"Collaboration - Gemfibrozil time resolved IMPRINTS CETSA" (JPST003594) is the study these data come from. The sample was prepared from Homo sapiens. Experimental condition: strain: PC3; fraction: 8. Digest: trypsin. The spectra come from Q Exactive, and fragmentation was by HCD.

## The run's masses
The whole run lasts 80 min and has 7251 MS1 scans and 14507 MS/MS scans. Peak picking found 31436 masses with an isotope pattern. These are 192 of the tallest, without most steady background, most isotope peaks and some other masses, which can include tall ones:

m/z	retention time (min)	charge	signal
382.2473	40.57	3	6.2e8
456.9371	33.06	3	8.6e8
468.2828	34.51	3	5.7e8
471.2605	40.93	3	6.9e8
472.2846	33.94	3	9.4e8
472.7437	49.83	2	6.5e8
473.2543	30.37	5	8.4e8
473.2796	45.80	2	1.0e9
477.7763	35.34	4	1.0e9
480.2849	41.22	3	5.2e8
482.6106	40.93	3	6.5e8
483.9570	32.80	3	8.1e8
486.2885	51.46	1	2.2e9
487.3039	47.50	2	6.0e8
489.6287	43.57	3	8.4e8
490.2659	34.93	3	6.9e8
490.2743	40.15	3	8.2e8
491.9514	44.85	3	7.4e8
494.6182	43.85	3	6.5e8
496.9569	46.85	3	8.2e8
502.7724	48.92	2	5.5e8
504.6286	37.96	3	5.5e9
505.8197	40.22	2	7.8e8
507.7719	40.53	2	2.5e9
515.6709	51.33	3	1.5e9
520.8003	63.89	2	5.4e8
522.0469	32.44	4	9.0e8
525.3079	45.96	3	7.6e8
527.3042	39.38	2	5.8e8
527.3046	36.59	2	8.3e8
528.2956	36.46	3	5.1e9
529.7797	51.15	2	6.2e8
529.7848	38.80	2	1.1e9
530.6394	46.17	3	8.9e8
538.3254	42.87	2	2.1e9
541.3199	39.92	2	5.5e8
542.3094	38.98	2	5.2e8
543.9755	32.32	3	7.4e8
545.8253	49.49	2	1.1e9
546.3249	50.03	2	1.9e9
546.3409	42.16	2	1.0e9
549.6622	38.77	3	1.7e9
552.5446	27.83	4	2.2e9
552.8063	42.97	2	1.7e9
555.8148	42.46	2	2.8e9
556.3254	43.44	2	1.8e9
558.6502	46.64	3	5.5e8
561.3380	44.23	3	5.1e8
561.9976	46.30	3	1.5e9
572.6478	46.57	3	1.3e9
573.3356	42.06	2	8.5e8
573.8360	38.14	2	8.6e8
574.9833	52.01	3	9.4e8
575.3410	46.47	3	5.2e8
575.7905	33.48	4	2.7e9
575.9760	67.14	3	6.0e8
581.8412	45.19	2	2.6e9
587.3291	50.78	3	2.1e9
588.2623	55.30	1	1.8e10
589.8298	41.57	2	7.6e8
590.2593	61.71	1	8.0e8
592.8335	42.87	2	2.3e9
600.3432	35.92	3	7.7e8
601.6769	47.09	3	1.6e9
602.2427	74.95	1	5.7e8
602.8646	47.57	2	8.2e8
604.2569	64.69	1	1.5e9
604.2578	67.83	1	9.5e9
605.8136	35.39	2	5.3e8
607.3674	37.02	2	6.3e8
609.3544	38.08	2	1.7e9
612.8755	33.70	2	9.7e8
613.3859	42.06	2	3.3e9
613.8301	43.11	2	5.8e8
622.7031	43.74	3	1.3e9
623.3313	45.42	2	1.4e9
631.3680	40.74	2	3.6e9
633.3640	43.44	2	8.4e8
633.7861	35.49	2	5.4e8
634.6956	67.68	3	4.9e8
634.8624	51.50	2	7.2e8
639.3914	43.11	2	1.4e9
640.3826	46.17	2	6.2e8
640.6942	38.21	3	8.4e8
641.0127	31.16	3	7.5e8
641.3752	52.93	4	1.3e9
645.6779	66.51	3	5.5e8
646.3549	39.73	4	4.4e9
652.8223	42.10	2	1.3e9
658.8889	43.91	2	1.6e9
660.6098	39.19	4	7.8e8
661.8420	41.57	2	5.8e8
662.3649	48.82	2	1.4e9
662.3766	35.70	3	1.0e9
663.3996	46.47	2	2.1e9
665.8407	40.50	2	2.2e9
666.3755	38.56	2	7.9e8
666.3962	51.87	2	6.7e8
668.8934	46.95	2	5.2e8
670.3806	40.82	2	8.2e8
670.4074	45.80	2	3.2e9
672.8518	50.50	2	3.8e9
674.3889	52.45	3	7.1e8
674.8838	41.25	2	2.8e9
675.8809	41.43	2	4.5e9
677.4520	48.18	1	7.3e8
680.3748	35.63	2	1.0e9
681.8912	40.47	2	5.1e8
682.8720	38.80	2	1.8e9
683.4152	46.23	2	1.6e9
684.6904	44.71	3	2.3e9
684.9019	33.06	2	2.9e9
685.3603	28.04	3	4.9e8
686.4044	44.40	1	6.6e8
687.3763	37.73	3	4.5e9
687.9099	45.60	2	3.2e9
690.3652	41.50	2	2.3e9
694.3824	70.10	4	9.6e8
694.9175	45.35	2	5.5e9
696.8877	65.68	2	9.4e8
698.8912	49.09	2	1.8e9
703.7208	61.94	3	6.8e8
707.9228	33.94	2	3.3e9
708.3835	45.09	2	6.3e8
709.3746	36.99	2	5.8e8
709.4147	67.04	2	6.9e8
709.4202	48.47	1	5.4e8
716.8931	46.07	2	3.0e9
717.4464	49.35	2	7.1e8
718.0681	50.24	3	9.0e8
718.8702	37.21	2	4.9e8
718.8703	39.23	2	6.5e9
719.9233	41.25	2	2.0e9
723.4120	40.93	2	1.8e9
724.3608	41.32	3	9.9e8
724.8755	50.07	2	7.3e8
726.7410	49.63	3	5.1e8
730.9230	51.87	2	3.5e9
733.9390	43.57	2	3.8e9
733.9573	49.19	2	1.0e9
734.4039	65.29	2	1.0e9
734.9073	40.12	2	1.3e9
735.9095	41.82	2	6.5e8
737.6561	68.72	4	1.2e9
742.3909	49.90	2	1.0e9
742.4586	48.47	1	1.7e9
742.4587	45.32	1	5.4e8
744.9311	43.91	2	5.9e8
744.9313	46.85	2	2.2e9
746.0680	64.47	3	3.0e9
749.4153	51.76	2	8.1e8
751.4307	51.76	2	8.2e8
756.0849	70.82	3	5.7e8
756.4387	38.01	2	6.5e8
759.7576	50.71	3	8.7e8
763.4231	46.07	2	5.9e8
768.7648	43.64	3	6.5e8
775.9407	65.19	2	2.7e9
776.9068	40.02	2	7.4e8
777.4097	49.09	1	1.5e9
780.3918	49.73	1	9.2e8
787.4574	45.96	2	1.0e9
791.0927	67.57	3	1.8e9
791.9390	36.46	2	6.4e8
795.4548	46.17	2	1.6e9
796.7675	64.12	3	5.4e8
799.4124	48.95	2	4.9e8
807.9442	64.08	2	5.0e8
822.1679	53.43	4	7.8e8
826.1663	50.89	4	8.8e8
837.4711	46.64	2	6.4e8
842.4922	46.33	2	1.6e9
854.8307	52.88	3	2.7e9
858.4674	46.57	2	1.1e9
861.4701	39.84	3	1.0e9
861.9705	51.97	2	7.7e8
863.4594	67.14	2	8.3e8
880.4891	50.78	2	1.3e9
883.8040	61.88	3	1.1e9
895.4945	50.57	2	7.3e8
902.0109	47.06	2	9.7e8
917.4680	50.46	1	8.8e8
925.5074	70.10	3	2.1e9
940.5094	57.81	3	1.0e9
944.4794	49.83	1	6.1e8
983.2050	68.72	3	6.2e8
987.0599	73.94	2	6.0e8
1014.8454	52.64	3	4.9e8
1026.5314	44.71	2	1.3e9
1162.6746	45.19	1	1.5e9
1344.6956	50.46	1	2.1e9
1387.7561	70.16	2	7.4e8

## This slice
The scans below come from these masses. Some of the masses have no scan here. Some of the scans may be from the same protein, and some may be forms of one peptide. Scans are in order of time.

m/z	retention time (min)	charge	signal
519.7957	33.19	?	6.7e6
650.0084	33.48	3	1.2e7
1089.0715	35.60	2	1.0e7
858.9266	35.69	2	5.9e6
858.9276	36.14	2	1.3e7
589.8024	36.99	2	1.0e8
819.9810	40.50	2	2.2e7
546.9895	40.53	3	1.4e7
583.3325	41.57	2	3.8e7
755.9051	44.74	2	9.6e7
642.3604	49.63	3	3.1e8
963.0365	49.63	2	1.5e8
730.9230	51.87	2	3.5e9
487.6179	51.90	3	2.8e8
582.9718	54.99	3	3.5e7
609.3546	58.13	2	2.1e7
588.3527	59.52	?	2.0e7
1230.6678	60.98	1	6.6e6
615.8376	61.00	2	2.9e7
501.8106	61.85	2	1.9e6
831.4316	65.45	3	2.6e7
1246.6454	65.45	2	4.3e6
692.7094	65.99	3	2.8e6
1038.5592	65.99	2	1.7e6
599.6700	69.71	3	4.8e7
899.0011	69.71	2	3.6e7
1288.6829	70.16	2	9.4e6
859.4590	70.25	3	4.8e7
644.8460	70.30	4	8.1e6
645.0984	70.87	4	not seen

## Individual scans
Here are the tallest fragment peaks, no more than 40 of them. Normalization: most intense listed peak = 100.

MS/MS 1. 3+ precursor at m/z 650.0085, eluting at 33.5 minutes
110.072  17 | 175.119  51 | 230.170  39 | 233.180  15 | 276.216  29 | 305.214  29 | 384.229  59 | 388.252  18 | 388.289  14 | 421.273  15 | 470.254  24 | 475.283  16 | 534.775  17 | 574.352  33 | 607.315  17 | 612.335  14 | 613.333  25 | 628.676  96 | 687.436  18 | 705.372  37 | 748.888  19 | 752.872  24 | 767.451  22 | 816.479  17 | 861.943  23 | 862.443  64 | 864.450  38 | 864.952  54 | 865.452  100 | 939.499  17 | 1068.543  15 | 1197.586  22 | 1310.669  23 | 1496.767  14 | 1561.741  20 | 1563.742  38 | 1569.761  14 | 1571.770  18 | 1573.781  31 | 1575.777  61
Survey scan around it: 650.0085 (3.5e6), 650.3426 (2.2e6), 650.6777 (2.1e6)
Marked peaks: 175.119 -> y1, 305.214 -> intact tag, 384.229 -> y3²⁺, 470.254 -> y5²⁺, 475.283 -> b2-CH4SO, 534.775 -> y6²⁺, 574.352 -> b3-CH4SO, 628.676 -> precursor-CH4SO³⁺, 687.436 -> b4-CH4SO, 705.372 -> y9²⁺, 748.888 -> y10²⁺, 767.451 -> y3, 816.479 -> b5-CH4SO, 865.452 -> y4-NH3, 939.499 -> y5, 1068.543 -> y6, 1197.586 -> y7, 1310.669 -> y8, 1496.767 -> y10
Best candidate: (+304.21)-M(+15.99)SVIEEGDC(+57.02)K(+304.21)R
Confidence: 99%

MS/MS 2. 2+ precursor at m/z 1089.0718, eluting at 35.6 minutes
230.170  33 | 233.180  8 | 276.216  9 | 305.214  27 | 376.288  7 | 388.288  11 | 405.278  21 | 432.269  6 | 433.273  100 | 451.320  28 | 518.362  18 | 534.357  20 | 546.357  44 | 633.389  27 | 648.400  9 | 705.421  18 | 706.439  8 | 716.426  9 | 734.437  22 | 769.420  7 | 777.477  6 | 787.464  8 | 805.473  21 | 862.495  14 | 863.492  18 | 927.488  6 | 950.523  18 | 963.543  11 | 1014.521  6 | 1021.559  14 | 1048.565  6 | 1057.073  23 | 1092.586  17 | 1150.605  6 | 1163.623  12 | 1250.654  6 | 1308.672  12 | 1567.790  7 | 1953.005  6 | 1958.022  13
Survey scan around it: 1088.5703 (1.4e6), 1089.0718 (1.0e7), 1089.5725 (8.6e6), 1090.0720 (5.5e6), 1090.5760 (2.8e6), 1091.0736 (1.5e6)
Marked peaks: 305.214 -> intact tag, 405.278 -> a1, 433.273 -> b1, 451.320 -> y1, 518.362 -> a2, 534.357 -> y2-CH4SO, 546.357 -> b2, 633.389 -> b3, 648.400 -> y3-CH4SO, 705.421 -> y4-CH4SO, 706.439 -> a4, 716.426 -> b4-H2O, 734.437 -> b4, 769.420 -> y4, 777.477 -> a5, 787.464 -> b5-H2O, 805.473 -> b5, 862.495 -> b6, 863.492 -> y6-CH4SO, 927.488 -> y6, 950.523 -> y7-CH4SO, 963.543 -> b7, 1014.521 -> y7, 1021.559 -> y8-CH4SO, 1057.073 -> precursor-CH4SO²⁺, 1092.586 -> b8, 1150.605 -> y9-CH4SO, 1163.623 -> b9, 1250.654 -> b10, 1308.672 -> y11-CH4SO, 1567.790 -> y14-CH4SO
Best candidate: (+304.21)-QISTAGTEASGTGNM(+15.99)K(+304.21)
Confidence: 99%

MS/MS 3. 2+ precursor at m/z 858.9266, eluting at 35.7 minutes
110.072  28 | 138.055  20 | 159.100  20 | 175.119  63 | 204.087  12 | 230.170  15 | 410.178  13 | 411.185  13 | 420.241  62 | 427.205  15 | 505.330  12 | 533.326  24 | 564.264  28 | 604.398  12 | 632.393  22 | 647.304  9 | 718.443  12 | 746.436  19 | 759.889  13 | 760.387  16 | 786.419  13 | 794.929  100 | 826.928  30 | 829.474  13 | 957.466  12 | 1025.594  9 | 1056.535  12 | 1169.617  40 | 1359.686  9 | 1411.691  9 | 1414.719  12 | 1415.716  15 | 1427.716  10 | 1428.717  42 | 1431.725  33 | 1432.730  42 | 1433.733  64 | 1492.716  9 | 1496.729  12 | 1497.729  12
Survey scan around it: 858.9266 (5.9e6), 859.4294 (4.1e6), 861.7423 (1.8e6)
Marked peaks: 110.072 -> imm(H), 175.119 -> y1, 410.178 -> y3-NH3, 420.241 -> b1, 427.205 -> y3, 505.330 -> a2, 533.326 -> b2, 564.264 -> y4, 604.398 -> a3, 632.393 -> b3, 647.304 -> y5-CH4SO, 718.443 -> a4, 746.436 -> b4, 760.387 -> y6-CH4SO, 826.928 -> precursor-CH4SO²⁺, 829.474 -> b5-CH4SO, 1427.716 -> b9
Best candidate: (+304.21)-DIVNM(+15.99)LM(+15.99)HHDR
Confidence: 99%

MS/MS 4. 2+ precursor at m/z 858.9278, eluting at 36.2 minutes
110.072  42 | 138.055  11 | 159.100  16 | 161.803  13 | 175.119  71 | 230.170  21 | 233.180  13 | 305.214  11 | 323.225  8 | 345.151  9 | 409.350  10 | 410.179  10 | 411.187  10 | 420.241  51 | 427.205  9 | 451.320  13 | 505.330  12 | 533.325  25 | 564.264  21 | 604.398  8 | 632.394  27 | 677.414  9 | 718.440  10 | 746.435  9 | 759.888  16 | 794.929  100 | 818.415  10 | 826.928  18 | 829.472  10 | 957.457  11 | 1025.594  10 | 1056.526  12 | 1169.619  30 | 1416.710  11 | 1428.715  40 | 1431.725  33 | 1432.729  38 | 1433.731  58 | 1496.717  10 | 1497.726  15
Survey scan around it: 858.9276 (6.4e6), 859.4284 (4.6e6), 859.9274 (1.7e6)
Same precursor as scan 3. The peaks in common include scan 3's b1, b2, b3, b4, y1, y3 and y4.
Marked peaks: 110.072 -> imm(H), 175.119 -> y1, 305.214 -> intact tag, 410.179 -> y3-NH3, 420.241 -> b1, 427.205 -> y3, 505.330 -> a2, 533.325 -> b2, 564.264 -> y4, 604.398 -> a3, 632.394 -> b3, 718.440 -> a4, 746.435 -> b4, 826.928 -> precursor-CH4SO²⁺, 829.472 -> b5-CH4SO
Best candidate: (+304.21)-DIVNM(+15.99)LM(+15.99)HHDR
Confidence: 99%

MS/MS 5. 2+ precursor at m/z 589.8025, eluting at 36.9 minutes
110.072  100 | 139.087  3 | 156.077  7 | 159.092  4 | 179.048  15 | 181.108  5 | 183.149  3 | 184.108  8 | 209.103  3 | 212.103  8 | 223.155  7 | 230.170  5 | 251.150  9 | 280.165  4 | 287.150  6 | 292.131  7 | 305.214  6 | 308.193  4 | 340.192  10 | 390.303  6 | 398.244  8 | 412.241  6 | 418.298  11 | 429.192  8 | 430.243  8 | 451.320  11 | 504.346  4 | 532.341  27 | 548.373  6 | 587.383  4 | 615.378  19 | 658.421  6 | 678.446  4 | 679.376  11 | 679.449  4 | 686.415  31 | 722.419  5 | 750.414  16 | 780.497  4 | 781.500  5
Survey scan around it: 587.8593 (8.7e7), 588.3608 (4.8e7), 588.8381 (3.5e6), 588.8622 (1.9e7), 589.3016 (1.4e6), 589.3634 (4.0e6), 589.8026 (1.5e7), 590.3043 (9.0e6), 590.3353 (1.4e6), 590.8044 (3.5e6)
Marked peaks: 110.072 -> imm(H), 179.048 -> y1, 181.108 -> int(AH-CO), 209.103 -> int(AH), 223.155 -> int(HL-CO), 251.150 -> int(HL), 292.131 -> y2, 305.214 -> intact tag, 390.303 -> a1, 418.298 -> b1, 429.192 -> y3, 504.346 -> a2, 532.341 -> b2, 615.378 -> b3-CH4SO, 679.376 -> b3, 686.415 -> b4-CH4SO, 722.419 -> a4, 750.414 -> b4
Best candidate: (+304.21)-INM(+15.99)AHLC(+57.02)
Confidence: 99%

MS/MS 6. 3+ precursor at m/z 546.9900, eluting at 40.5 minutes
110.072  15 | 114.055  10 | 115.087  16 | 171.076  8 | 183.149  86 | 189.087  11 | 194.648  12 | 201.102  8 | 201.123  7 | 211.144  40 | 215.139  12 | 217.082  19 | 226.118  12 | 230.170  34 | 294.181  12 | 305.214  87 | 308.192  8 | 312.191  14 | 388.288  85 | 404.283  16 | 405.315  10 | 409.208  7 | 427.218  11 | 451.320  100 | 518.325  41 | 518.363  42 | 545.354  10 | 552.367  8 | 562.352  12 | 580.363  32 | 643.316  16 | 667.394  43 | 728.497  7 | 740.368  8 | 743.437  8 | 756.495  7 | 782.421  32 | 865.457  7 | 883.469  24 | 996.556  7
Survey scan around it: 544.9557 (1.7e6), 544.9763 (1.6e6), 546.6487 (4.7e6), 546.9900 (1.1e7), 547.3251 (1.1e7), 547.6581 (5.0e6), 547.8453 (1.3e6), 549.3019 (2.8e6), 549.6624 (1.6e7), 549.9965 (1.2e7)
Marked peaks: 114.055 -> b1, 294.181 -> int(PLT-H2O), 305.214 -> intact tag, 312.191 -> int(PLT), 427.218 -> int(PLTD), 451.320 -> y1, 518.363 -> a2, 562.352 -> y2-H2O, 580.363 -> y2, 667.394 -> y3, 728.497 -> a4, 756.495 -> b4, 782.421 -> y4, 865.457 -> y5-H2O, 883.469 -> y5, 996.556 -> y6
Best candidate: (+42.01)-AK(+304.21)PLTDSEK(+304.21)
Confidence: 99%

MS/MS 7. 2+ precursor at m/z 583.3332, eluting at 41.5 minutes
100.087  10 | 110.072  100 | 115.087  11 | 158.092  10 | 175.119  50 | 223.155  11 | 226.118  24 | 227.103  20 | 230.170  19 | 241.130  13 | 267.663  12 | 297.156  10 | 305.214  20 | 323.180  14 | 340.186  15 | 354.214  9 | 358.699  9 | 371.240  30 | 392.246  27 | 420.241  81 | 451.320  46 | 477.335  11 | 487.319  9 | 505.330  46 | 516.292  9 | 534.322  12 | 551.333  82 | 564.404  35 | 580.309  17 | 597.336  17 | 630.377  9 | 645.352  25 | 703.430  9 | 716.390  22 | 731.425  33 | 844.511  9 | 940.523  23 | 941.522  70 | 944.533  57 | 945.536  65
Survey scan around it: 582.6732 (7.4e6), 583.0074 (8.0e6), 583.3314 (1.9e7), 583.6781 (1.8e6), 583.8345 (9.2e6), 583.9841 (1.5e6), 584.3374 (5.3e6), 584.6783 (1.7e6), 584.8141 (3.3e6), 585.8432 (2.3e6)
Marked peaks: 158.092 -> y1-NH3, 175.119 -> y1, 305.214 -> intact tag, 371.240 -> y3-CH4SO, 392.246 -> b1, 477.335 -> a2, 487.319 -> b2-H2O, 505.330 -> b2, 551.333 -> precursor-CH4SO²⁺, 597.336 -> y5-CH4SO, 703.430 -> a4, 731.425 -> b4, 844.511 -> b5
Best candidate: (+304.21)-SIPELM(+15.99)R
Confidence: 99%

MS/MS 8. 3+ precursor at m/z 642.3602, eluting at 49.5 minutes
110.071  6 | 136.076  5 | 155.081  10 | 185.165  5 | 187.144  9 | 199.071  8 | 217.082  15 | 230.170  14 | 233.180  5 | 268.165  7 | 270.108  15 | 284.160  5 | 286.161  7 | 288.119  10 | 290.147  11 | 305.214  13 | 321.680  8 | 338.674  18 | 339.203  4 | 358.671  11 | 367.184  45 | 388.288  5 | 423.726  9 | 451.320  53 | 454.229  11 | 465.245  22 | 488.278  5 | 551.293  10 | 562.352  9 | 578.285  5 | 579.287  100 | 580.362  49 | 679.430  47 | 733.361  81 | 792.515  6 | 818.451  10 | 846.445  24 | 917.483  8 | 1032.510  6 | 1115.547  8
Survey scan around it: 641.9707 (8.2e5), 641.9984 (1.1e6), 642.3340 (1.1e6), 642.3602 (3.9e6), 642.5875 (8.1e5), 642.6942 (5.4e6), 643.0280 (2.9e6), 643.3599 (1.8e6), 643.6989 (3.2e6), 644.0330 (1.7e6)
Marked peaks: 155.081 -> int(PG), 199.071 -> int(DT-H2O), 217.082 -> int(DT), 268.165 -> int(PGL), 270.108 -> int(ADT-H2O), 288.119 -> int(ADT), 305.214 -> intact tag, 339.203 -> int(PGLA), 451.320 -> y1, 454.229 -> int(PGLAD), 465.245 -> b1, 551.293 -> a2, 562.352 -> y2-H2O, 579.287 -> b2, 580.362 -> y2, 679.430 -> y3, 733.361 -> b4, 792.515 -> y4, 818.451 -> a5, 846.445 -> b5, 917.483 -> b6, 1032.510 -> b7, 1115.547 -> b8-H2O
Best candidate: (+304.21)-C(+57.02)NPGLADTIVEK(+304.21)
Confidence: 99%

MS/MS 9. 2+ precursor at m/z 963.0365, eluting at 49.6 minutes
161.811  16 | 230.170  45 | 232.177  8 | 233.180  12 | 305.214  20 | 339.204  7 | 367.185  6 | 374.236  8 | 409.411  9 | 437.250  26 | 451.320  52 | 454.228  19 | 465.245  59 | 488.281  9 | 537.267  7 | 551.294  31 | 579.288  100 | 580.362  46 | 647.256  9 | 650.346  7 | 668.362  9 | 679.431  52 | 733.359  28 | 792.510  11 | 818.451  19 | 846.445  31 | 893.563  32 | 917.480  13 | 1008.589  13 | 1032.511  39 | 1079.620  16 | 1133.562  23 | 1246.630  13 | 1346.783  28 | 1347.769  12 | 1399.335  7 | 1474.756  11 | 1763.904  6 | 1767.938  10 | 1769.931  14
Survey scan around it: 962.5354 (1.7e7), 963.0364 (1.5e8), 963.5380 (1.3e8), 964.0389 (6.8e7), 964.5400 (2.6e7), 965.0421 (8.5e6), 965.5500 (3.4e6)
Same neutral mass as scan 8, at another charge and at about the same time. The peaks in common include that scan's b4, b5, b6, b7, y1, y2, y3 and y4.
Marked peaks: 305.214 -> intact tag, 339.204 -> int(PGLA), 437.250 -> a1, 451.320 -> y1, 454.228 -> int(PGLAD), 465.245 -> b1, 551.294 -> a2, 579.288 -> b2, 580.362 -> y2, 679.431 -> y3, 733.359 -> b4, 792.510 -> y4, 818.451 -> a5, 846.445 -> b5, 893.563 -> y5, 917.480 -> b6, 1008.589 -> y6, 1032.511 -> b7, 1079.620 -> y7, 1133.562 -> b8, 1246.630 -> b9, 1346.783 -> y10, 1474.756 -> b11
Best candidate: (+304.21)-C(+57.02)NPGLADTIVEK(+304.21)
Confidence: 99%

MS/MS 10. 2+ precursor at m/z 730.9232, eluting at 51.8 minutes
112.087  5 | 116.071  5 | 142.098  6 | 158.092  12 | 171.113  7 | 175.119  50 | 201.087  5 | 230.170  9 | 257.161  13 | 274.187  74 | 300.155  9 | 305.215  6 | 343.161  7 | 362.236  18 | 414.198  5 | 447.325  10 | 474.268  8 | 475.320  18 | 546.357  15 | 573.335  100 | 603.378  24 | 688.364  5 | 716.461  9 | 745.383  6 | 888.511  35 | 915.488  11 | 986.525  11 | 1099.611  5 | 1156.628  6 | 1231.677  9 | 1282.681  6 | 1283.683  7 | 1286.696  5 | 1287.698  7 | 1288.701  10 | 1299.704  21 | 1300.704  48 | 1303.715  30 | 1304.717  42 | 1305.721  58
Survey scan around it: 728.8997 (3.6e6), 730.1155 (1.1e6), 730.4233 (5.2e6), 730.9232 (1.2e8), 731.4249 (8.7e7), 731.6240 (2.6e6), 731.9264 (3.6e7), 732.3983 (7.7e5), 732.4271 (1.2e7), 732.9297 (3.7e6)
Marked peaks: 112.087 -> imm(R-NH3), 158.092 -> y1-NH3, 171.113 -> int(GL), 175.119 -> y1, 201.087 -> int(AE), 257.161 -> y2-NH3, 274.187 -> y2, 300.155 -> int(VAE), 305.215 -> intact tag, 343.161 -> int(GLGD), 362.236 -> b1, 447.325 -> a2, 474.268 -> y4, 475.320 -> b2, 546.357 -> b3, 573.335 -> y5, 603.378 -> b4, 688.364 -> y6, 716.461 -> b5, 745.383 -> y7, 888.511 -> b7, 915.488 -> y9, 986.525 -> y10, 1099.611 -> y11
Best candidate: (+304.21)-GLAGLGDVAEVR
Confidence: 99%

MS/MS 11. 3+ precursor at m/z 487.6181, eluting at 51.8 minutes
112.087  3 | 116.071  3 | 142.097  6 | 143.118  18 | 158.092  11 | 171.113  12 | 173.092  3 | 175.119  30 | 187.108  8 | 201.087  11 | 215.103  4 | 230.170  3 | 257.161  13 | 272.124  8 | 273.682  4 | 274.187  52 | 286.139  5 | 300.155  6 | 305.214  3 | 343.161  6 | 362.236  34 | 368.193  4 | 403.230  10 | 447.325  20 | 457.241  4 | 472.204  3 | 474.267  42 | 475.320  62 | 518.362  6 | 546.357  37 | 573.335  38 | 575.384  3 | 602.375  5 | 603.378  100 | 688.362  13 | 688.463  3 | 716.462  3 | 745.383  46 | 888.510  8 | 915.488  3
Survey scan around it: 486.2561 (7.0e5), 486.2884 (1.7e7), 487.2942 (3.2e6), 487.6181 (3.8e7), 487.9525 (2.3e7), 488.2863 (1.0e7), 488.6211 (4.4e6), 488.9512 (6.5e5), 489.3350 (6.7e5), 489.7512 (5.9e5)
The same neutral mass as scan 10, at another charge and at about the same time. The peaks in common include scan 10's b7, y1, y2, y4, y5, y6, y7 and y9.
Marked peaks: 112.087 -> imm(R-NH3), 143.118 -> int(GL-CO), 158.092 -> y1-NH3, 171.113 -> int(GL), 173.092 -> int(AE-CO), 175.119 -> y1, 187.108 -> int(DV-CO), 201.087 -> int(AE), 215.103 -> int(DV), 257.161 -> y2-NH3, 272.124 -> int(GDV), 274.187 -> y2, 286.139 -> int(LGD), 300.155 -> int(VAE), 305.214 -> intact tag, 343.161 -> int(GLGD), 362.236 -> b1, 403.230 -> y3, 447.325 -> a2, 457.241 -> y4-NH3, 474.267 -> y4, 475.320 -> b2, 518.362 -> a3, 546.357 -> b3, 573.335 -> y5, 575.384 -> a4, 603.378 -> b4, 688.362 -> y6, 688.463 -> a5, 716.462 -> b5, 745.383 -> y7, 888.510 -> b7, 915.488 -> y9
Best candidate: (+304.21)-GLAGLGDVAEVR
Confidence: 99%

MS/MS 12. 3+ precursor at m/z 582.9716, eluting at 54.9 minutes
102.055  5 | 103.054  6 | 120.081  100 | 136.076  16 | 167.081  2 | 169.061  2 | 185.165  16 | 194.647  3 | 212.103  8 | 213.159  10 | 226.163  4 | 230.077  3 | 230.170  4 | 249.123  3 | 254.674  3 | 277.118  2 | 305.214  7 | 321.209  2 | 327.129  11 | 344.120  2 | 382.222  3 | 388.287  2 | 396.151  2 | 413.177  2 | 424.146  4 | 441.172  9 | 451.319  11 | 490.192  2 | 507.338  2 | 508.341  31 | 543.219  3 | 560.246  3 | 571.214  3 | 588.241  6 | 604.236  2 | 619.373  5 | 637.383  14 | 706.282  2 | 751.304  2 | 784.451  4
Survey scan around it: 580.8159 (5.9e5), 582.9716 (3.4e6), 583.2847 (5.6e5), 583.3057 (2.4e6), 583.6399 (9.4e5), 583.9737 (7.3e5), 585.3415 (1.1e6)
Marked peaks: 102.055 -> imm(E), 120.081 -> imm(F), 136.076 -> imm(Y), 185.165 -> a2, 212.103 -> int(PN), 213.159 -> b2, 226.163 -> y1²⁺, 230.077 -> int(ND), 249.123 -> int(FE-CO), 254.674 -> y2²⁺, 277.118 -> int(FE), 305.214 -> intact tag, 327.129 -> int(PND), 344.120 -> int(NDN), 441.172 -> int(PNDN), 451.319 -> y1, 490.192 -> int(YPND), 508.341 -> y2, 588.241 -> int(PNDNF), 619.373 -> y3-H2O, 637.383 -> y3, 784.451 -> y4
Best candidate: VLYPNDNFFEGK(+304.21)
Confidence: 65%

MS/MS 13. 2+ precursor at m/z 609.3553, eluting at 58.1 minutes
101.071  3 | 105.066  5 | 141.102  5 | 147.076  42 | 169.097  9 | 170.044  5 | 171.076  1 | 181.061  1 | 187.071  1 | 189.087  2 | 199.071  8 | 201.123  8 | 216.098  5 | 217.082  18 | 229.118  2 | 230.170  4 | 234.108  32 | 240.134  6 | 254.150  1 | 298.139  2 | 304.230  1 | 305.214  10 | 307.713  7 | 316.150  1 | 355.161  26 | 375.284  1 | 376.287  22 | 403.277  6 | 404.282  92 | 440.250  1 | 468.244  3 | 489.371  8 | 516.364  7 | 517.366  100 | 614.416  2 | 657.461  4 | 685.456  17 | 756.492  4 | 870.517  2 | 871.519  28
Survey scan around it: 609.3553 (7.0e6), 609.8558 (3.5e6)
Marked peaks: 101.071 -> imm(Q), 141.102 -> int(PA-CO), 147.076 -> y1, 169.097 -> int(PA), 187.071 -> int(AD), 201.123 -> int(LS), 216.098 -> y2-H2O, 217.082 -> y2-NH3, 229.118 -> int(DL), 234.108 -> y2, 240.134 -> int(PAA), 298.139 -> int(DLS-H2O), 305.214 -> intact tag, 316.150 -> int(DLS), 355.161 -> int(PAAD), 376.287 -> a1, 404.282 -> b1, 468.244 -> int(PAADL), 489.371 -> a2, 517.366 -> b2, 614.416 -> b3, 657.461 -> a4, 685.456 -> b4, 756.492 -> b5, 871.519 -> b6
Best candidate: (+304.21)-VIPAADLSQ
Confidence: 99%

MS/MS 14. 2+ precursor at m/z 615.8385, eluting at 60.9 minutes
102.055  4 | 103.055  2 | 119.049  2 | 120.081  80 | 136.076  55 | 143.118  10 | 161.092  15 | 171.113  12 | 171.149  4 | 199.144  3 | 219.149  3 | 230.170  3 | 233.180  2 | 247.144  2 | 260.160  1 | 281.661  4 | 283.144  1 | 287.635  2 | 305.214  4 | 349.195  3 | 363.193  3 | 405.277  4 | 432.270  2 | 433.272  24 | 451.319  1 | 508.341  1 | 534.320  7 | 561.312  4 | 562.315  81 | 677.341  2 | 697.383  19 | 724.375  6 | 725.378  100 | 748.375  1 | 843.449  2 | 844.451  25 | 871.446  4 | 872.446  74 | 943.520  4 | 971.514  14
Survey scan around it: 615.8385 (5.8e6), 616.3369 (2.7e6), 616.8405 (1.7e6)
Marked peaks: 102.055 -> imm(E), 120.081 -> imm(F), 136.076 -> imm(Y), 143.118 -> int(VA-CO), 161.092 -> y2, 171.113 -> int(VA), 171.149 -> int(VV-CO), 199.144 -> int(VV), 219.149 -> int(FV-CO), 247.144 -> int(FV), 260.160 -> y3, 305.214 -> intact tag, 405.277 -> a1, 433.272 -> b1, 534.320 -> a2, 562.315 -> b2, 697.383 -> a3, 725.378 -> b3, 844.451 -> a4, 872.446 -> b4, 943.520 -> a5, 971.514 -> b5
Best candidate: (+304.21)-QEYFVVAA
Confidence: 99%

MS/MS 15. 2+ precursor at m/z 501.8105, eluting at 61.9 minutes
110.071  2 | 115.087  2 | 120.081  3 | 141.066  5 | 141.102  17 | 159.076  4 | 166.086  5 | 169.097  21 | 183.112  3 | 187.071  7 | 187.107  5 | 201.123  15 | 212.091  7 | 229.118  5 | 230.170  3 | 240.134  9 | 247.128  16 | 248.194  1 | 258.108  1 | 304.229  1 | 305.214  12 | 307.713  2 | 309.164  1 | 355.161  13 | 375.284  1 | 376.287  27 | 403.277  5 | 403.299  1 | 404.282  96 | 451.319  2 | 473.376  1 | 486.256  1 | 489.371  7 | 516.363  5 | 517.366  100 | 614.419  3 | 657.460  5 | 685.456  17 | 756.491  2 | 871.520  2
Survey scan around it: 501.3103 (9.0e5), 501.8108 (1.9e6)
Against scan 13, the neutral mass is about 215.09 Da lighter. Recurring here: that scan's b1, b2, b3, b4, b5 and b6.
Marked peaks: 141.102 -> int(PA-CO), 159.076 -> int(AD-CO), 169.097 -> int(PA), 187.071 -> int(AD), 229.118 -> y2-H2O, 240.134 -> int(PAA), 247.128 -> y2, 258.108 -> int(AAD), 305.214 -> intact tag, 355.161 -> int(PAAD), 376.287 -> a1, 404.282 -> b1, 486.256 -> y5, 489.371 -> a2, 517.366 -> b2, 614.419 -> b3, 657.460 -> a4, 685.456 -> b4, 756.491 -> b5, 871.520 -> b6
Best candidate: (+304.21)-VIPAADL
Confidence: 99%

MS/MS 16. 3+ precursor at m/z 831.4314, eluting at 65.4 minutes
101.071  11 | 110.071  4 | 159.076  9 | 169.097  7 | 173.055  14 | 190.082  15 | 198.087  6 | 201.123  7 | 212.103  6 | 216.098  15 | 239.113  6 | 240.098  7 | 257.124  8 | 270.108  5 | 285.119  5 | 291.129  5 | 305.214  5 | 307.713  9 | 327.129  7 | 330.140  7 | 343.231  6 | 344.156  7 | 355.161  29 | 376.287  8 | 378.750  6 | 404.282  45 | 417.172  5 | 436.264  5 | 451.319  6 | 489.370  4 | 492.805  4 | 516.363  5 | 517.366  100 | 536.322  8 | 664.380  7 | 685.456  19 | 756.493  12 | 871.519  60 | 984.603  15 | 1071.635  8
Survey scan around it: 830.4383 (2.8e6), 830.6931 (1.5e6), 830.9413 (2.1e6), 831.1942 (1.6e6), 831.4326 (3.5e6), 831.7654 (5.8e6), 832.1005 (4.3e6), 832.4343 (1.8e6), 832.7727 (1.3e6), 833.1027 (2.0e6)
Relative to scan 13, the neutral mass is about 1274.58 Da heavier. The peaks in common include scan 13's b1, b2, b4, b5 and b6.
Marked peaks: 101.071 -> imm(Q), 159.076 -> int(GT), 169.097 -> int(PA), 173.055 -> y2-NH3, 190.082 -> y2, 198.087 -> int(SQ-H2O), 201.123 -> int(LS), 216.098 -> int(SQ), 257.124 -> int(QQ), 291.129 -> y3, 305.214 -> intact tag, 330.140 -> y4-H2O, 344.156 -> int(SQQ), 355.161 -> int(PAAD), 376.287 -> a1, 404.282 -> b1, 417.172 -> y5-H2O, 489.370 -> a2, 517.366 -> b2, 685.456 -> b4, 756.493 -> b5, 871.519 -> b6, 984.603 -> b7, 1071.635 -> b8
Best candidate: (+304.21)-VIPAADLSQQISTAGTEASGTGN
Confidence: 90%

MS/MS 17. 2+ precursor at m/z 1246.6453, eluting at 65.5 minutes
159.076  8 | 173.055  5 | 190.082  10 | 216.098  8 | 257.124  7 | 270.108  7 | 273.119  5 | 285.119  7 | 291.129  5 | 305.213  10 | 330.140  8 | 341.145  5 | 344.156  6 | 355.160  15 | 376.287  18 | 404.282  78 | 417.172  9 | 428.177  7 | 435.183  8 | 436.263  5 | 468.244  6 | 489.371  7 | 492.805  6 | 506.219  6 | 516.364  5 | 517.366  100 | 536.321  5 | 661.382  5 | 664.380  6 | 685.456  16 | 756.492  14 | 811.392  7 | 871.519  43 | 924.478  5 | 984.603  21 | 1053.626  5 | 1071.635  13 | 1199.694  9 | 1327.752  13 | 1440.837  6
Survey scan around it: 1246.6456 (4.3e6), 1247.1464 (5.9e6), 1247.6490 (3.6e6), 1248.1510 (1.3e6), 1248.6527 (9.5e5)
The same neutral mass as scan 16, in a different charge state and at about the same time. The peaks in common include scan 16's b2, b4, b5, b6, b7, b8, y2 and y3.
Marked peaks: 159.076 -> int(GT), 173.055 -> y2-NH3, 190.082 -> y2, 216.098 -> int(SQ), 257.124 -> int(QQ), 273.119 -> y3-H2O, 291.129 -> y3, 305.213 -> intact tag, 330.140 -> y4-H2O, 344.156 -> int(SQQ), 355.160 -> int(PAAD), 376.287 -> a1, 404.282 -> b1, 417.172 -> y5-H2O, 435.183 -> y5, 468.244 -> int(PAADL), 489.371 -> a2, 506.219 -> y6, 517.366 -> b2, 685.456 -> b4, 756.492 -> b5, 871.519 -> b6, 984.603 -> b7, 1053.626 -> b8-H2O, 1071.635 -> b8, 1199.694 -> b9, 1327.752 -> b10, 1440.837 -> b11
Best candidate: (+304.21)-VIPAADLSQQISTAGTEASGTGN
Confidence: 99%

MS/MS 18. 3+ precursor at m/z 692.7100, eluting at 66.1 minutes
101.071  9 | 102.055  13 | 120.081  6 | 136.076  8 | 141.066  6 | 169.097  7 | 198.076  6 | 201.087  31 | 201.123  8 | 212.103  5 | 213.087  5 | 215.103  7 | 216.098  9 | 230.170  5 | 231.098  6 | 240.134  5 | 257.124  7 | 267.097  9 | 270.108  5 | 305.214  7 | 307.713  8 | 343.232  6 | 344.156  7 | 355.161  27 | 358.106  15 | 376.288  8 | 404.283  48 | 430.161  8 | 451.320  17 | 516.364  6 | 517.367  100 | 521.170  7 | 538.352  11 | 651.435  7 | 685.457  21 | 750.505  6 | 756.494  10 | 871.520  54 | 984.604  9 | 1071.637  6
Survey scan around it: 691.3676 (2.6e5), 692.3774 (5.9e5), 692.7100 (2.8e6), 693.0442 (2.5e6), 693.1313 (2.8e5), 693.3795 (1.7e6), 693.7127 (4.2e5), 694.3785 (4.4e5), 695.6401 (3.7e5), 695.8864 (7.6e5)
Relative to scan 16, the neutral mass is about 416.16 Da lighter. Shared peaks include scan 16's b1, b2, b4, b5, b6, b7 and b8.
Marked peaks: 101.071 -> imm(Q), 102.055 -> imm(E), 169.097 -> int(PA), 201.087 -> y2-H2O, 201.123 -> int(LS), 213.087 -> int(TE-H2O), 216.098 -> int(SQ), 231.098 -> int(TE), 240.134 -> int(PAA), 257.124 -> int(QQ), 305.214 -> intact tag, 344.156 -> int(SQQ), 355.161 -> int(PAAD), 376.288 -> a1, 404.283 -> b1, 517.367 -> b2, 685.457 -> b4, 756.494 -> b5, 871.520 -> b6, 984.604 -> b7, 1071.637 -> b8
Best candidate: (+304.21)-VIPAADLSQQISTAGTEA
Confidence: 90%

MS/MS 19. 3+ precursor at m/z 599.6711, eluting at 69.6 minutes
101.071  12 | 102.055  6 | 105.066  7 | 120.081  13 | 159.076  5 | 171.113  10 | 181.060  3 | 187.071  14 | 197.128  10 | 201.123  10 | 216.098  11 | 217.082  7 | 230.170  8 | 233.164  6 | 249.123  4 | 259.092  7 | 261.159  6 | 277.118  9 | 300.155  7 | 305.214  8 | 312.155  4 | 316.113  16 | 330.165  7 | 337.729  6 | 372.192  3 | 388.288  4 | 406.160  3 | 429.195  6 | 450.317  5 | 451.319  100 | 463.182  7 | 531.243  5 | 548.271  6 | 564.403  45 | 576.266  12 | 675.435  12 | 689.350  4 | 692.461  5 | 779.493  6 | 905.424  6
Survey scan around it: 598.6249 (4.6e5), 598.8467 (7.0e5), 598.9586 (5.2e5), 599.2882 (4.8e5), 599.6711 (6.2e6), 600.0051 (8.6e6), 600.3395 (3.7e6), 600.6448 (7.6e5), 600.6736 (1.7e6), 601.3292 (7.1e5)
Marked peaks: 101.071 -> imm(Q), 102.055 -> imm(E), 120.081 -> imm(F), 159.076 -> int(GE-CO), 171.113 -> b2, 187.071 -> int(GE), 201.123 -> int(LS), 216.098 -> int(SQ), 217.082 -> int(TD), 233.164 -> int(FL-CO), 249.123 -> int(EF-CO), 259.092 -> int(EE), 261.159 -> int(FL), 277.118 -> int(EF), 300.155 -> b3, 305.214 -> intact tag, 312.155 -> int(LTD-H2O), 316.113 -> int(GEE), 330.165 -> int(LTD), 406.160 -> int(EEF), 429.195 -> b4, 451.319 -> y1, 463.182 -> int(GEEF), 548.271 -> a5, 564.403 -> y2, 576.266 -> b5, 675.435 -> y3-NH3, 689.350 -> b6, 692.461 -> y3, 779.493 -> y4, 905.424 -> b8
Best candidate: IGEEFLTDLSQLK(+304.21)
Confidence: 99%

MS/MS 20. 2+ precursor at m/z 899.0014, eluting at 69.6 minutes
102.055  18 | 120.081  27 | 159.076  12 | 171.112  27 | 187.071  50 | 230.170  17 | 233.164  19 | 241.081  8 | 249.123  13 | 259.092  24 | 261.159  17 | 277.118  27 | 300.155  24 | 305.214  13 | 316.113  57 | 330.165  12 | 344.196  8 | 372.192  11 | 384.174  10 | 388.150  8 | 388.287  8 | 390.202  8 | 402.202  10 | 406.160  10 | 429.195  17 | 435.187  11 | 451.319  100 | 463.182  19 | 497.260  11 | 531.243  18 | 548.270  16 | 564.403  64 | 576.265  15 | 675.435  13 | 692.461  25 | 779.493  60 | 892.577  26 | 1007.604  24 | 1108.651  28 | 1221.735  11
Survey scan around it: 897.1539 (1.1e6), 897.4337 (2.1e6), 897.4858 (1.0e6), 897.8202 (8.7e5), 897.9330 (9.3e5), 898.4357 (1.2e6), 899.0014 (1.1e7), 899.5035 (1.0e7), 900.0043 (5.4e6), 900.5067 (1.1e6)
Same neutral mass as scan 19, in a different charge state and at about the same time. The peaks in common include that scan's b2, b3, b4, b5, y1, y2, y3 and y4.
Marked peaks: 102.055 -> imm(E), 120.081 -> imm(F), 159.076 -> int(GE-CO), 171.112 -> b2, 187.071 -> int(GE), 233.164 -> int(FL-CO), 241.081 -> int(EE-H2O), 249.123 -> int(EF-CO), 259.092 -> int(EE), 261.159 -> int(FL), 277.118 -> int(EF), 300.155 -> b3, 305.214 -> intact tag, 316.113 -> int(GEE), 330.165 -> int(LTD), 372.192 -> int(EFL-H2O), 388.150 -> int(EEF-H2O), 390.202 -> int(EFL), 406.160 -> int(EEF), 429.195 -> b4, 451.319 -> y1, 463.182 -> int(GEEF), 548.270 -> a5, 564.403 -> y2, 576.265 -> b5, 675.435 -> y3-NH3, 692.461 -> y3, 779.493 -> y4, 892.577 -> y5, 1007.604 -> y6, 1108.651 -> y7, 1221.735 -> y8
Best candidate: IGEEFLTDLSQLK(+304.21)
Confidence: 99%

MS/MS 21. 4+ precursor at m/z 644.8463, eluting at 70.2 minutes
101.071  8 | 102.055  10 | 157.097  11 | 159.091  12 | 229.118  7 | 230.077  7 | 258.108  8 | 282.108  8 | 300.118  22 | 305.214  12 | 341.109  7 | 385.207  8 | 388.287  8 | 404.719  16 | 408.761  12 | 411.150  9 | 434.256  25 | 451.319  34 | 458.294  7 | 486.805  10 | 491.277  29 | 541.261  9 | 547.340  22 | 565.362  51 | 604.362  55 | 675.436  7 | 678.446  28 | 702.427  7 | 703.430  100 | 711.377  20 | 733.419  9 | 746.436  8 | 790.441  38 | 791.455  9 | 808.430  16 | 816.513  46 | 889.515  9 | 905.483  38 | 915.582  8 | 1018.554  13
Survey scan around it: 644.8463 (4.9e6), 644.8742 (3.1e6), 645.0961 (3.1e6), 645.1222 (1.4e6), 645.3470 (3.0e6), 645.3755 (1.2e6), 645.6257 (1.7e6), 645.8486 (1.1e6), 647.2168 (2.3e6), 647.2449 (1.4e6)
Marked peaks: 101.071 -> imm(Q), 102.055 -> imm(E), 159.091 -> imm(W), 282.108 -> int(PSD-H2O), 300.118 -> int(PSD), 305.214 -> intact tag, 404.719 -> y7²⁺, 434.256 -> b1, 541.261 -> int(PSDLQ), 547.340 -> b2, 711.377 -> y6, 733.419 -> b3, 790.441 -> b4, 808.430 -> y7, 889.515 -> b5, 905.483 -> y8, 1018.554 -> b6
Best candidate: (+304.21)-EIWGVEPSDLQIPPPNIPRD
Confidence: 90%

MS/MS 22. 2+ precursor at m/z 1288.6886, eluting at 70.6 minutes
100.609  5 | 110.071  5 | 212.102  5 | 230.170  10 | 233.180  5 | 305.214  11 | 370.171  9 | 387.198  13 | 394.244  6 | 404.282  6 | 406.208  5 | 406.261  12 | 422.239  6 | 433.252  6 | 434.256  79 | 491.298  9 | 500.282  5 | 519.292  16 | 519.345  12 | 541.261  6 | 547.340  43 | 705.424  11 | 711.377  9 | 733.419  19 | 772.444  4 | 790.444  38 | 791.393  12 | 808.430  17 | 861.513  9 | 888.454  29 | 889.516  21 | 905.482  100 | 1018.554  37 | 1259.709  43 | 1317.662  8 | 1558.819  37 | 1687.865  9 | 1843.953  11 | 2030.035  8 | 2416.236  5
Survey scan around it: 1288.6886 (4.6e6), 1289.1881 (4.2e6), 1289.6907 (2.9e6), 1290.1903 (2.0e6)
Same neutral mass as scan 21, at another charge and at about the same time. The peaks in common include that scan's b2, b3, b4, b5, b6, y6, y7 and y8.
Marked peaks: 212.102 -> int(PN), 305.214 -> intact tag, 370.171 -> y3-NH3, 387.198 -> y3, 406.208 -> int(PPPN), 406.261 -> a1, 422.239 -> int(PPNI), 434.256 -> b1, 500.282 -> y4, 519.292 -> int(PPPNI), 519.345 -> a2, 541.261 -> int(PSDLQ), 547.340 -> b2, 705.424 -> a3, 711.377 -> y6, 733.419 -> b3, 790.444 -> b4, 808.430 -> y7, 861.513 -> a5, 888.454 -> y8-NH3, 889.516 -> b5, 905.482 -> y8, 1018.554 -> b6, 1259.709 -> y11, 1317.662 -> b9, 1687.865 -> y15, 1843.953 -> y17, 2030.035 -> y18
Best candidate: (+304.21)-EIWGVEPSDLQIPPPNIPRD
Confidence: 98%

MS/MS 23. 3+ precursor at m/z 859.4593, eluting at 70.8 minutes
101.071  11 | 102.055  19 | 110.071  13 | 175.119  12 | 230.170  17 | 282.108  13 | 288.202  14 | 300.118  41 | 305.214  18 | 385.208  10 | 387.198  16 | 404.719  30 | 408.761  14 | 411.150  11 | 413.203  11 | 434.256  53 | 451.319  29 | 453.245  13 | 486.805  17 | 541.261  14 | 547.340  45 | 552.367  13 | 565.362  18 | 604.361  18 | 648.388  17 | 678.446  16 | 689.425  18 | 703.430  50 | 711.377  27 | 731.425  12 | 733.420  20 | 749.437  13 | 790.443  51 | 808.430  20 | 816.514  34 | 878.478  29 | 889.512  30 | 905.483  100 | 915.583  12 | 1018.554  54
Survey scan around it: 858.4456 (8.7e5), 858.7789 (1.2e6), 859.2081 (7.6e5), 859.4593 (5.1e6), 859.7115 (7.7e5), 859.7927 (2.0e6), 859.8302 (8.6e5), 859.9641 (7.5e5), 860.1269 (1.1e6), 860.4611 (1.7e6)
The same neutral mass as scan 21, in a different charge state. The peaks in common include that scan's b3, b4, b5, b6, y6, y7, y7²⁺ and y8.
Marked peaks: 101.071 -> imm(Q), 102.055 -> imm(E), 282.108 -> int(PSD-H2O), 300.118 -> int(PSD), 305.214 -> intact tag, 387.198 -> y3, 404.719 -> y7²⁺, 413.203 -> int(VEPS), 434.256 -> b1, 453.245 -> y8²⁺, 541.261 -> int(PSDLQ), 547.340 -> b2, 711.377 -> y6, 733.420 -> b3, 790.443 -> b4, 808.430 -> y7, 889.512 -> b5, 905.483 -> y8, 1018.554 -> b6
Best candidate: (+304.21)-EIWGVEPSDLQIPPPNIPRD
Confidence: 99%

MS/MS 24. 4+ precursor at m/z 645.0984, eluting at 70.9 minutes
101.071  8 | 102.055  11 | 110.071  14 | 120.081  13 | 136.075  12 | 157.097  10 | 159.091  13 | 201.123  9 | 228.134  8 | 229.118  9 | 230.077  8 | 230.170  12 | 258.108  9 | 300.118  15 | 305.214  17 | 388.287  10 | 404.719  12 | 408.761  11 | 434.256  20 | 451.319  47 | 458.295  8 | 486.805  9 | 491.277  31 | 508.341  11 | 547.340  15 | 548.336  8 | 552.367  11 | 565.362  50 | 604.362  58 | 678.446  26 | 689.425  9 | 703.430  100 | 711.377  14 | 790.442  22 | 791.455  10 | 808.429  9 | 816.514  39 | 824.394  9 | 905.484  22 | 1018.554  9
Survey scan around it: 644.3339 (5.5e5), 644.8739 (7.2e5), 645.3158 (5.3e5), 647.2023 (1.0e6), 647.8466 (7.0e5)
Marked peaks: 101.071 -> imm(Q), 102.055 -> imm(E), 159.091 -> imm(W), 305.214 -> intact tag, 404.719 -> y7²⁺, 434.256 -> b1, 547.340 -> b2, 711.377 -> y6, 790.442 -> b4, 808.429 -> y7, 905.484 -> y8, 1018.554 -> b6
Best candidate: (+304.21)-EIWGVEPSDLQIPPPNIPRD via the M+1 peak
Confidence: 90%

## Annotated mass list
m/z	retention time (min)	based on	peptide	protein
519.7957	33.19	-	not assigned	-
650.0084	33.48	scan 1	(+304.21)-M(+15.99)SVIEEGDC(+57.02)K(+304.21)R	PYGB
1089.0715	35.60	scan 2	(+304.21)-QISTAGTEASGTGNM(+15.99)K(+304.21)	PYGB (or a close relative)
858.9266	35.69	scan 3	(+304.21)-DIVNM(+15.99)LM(+15.99)HHDR	PYGB (or a close relative)
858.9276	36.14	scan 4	(+304.21)-DIVNM(+15.99)LM(+15.99)HHDR	PYGB (or a close relative)
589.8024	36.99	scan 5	(+304.21)-INM(+15.99)AHLC(+57.02)	PYGB (or a close relative)
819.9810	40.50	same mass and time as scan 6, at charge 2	(+42.01)-AK(+304.21)PLTDSEK(+304.21)	PYGB
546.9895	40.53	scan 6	(+42.01)-AK(+304.21)PLTDSEK(+304.21)	PYGB
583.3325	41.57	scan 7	(+304.21)-SIPELM(+15.99)R	PYGB
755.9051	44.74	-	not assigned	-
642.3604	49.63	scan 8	(+304.21)-C(+57.02)NPGLADTIVEK(+304.21)	PYGB
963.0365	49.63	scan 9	(+304.21)-C(+57.02)NPGLADTIVEK(+304.21)	PYGB
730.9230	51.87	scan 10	(+304.21)-GLAGLGDVAEVR	PYGB
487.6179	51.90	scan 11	(+304.21)-GLAGLGDVAEVR	PYGB
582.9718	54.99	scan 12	VLYPNDNFFEGK(+304.21) (uncertain)	PYGB (or a close relative), if the peptide is right
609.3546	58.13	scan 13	(+304.21)-VIPAADLSQ	PYGB
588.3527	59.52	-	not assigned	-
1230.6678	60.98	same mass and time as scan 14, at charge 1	(+304.21)-QEYFVVAA	PYGB (or a close relative)
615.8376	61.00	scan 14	(+304.21)-QEYFVVAA	PYGB (or a close relative)
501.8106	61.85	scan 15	(+304.21)-VIPAADL	PYGB (or a close relative)
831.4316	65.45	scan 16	(+304.21)-VIPAADLSQQISTAGTEASGTGN	PYGB
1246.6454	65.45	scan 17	(+304.21)-VIPAADLSQQISTAGTEASGTGN	PYGB
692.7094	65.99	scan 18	(+304.21)-VIPAADLSQQISTAGTEA	PYGB
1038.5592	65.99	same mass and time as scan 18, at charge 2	(+304.21)-VIPAADLSQQISTAGTEA	PYGB
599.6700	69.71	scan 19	IGEEFLTDLSQLK(+304.21)	PYGB
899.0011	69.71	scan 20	IGEEFLTDLSQLK(+304.21)	PYGB
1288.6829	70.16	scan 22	(+304.21)-EIWGVEPSDLQIPPPNIPRD	PYGB
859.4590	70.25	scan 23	(+304.21)-EIWGVEPSDLQIPPPNIPRD	PYGB
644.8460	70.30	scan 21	(+304.21)-EIWGVEPSDLQIPPPNIPRD	PYGB
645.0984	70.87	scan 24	(+304.21)-EIWGVEPSDLQIPPPNIPRD via the M+1 peak	PYGB

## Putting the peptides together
- Scans 1, 2, 3, 4, 5, 6, 7, 8, 9, 10, 11, 13, 14, 15, 16, 17, 18, 19, 20, 21, 22, 23 and 24: 15 peptides of Glycogen phosphorylase, brain form (PYGB, P11216). These scans cover residues 2-10, 18-29, 296-303, 346-352, 429-446, 496-520, 657-681, 761-771 and 824-843 of its 843 residues. 5 of the peptides could also come from a close relative. Scan 12 may belong here too.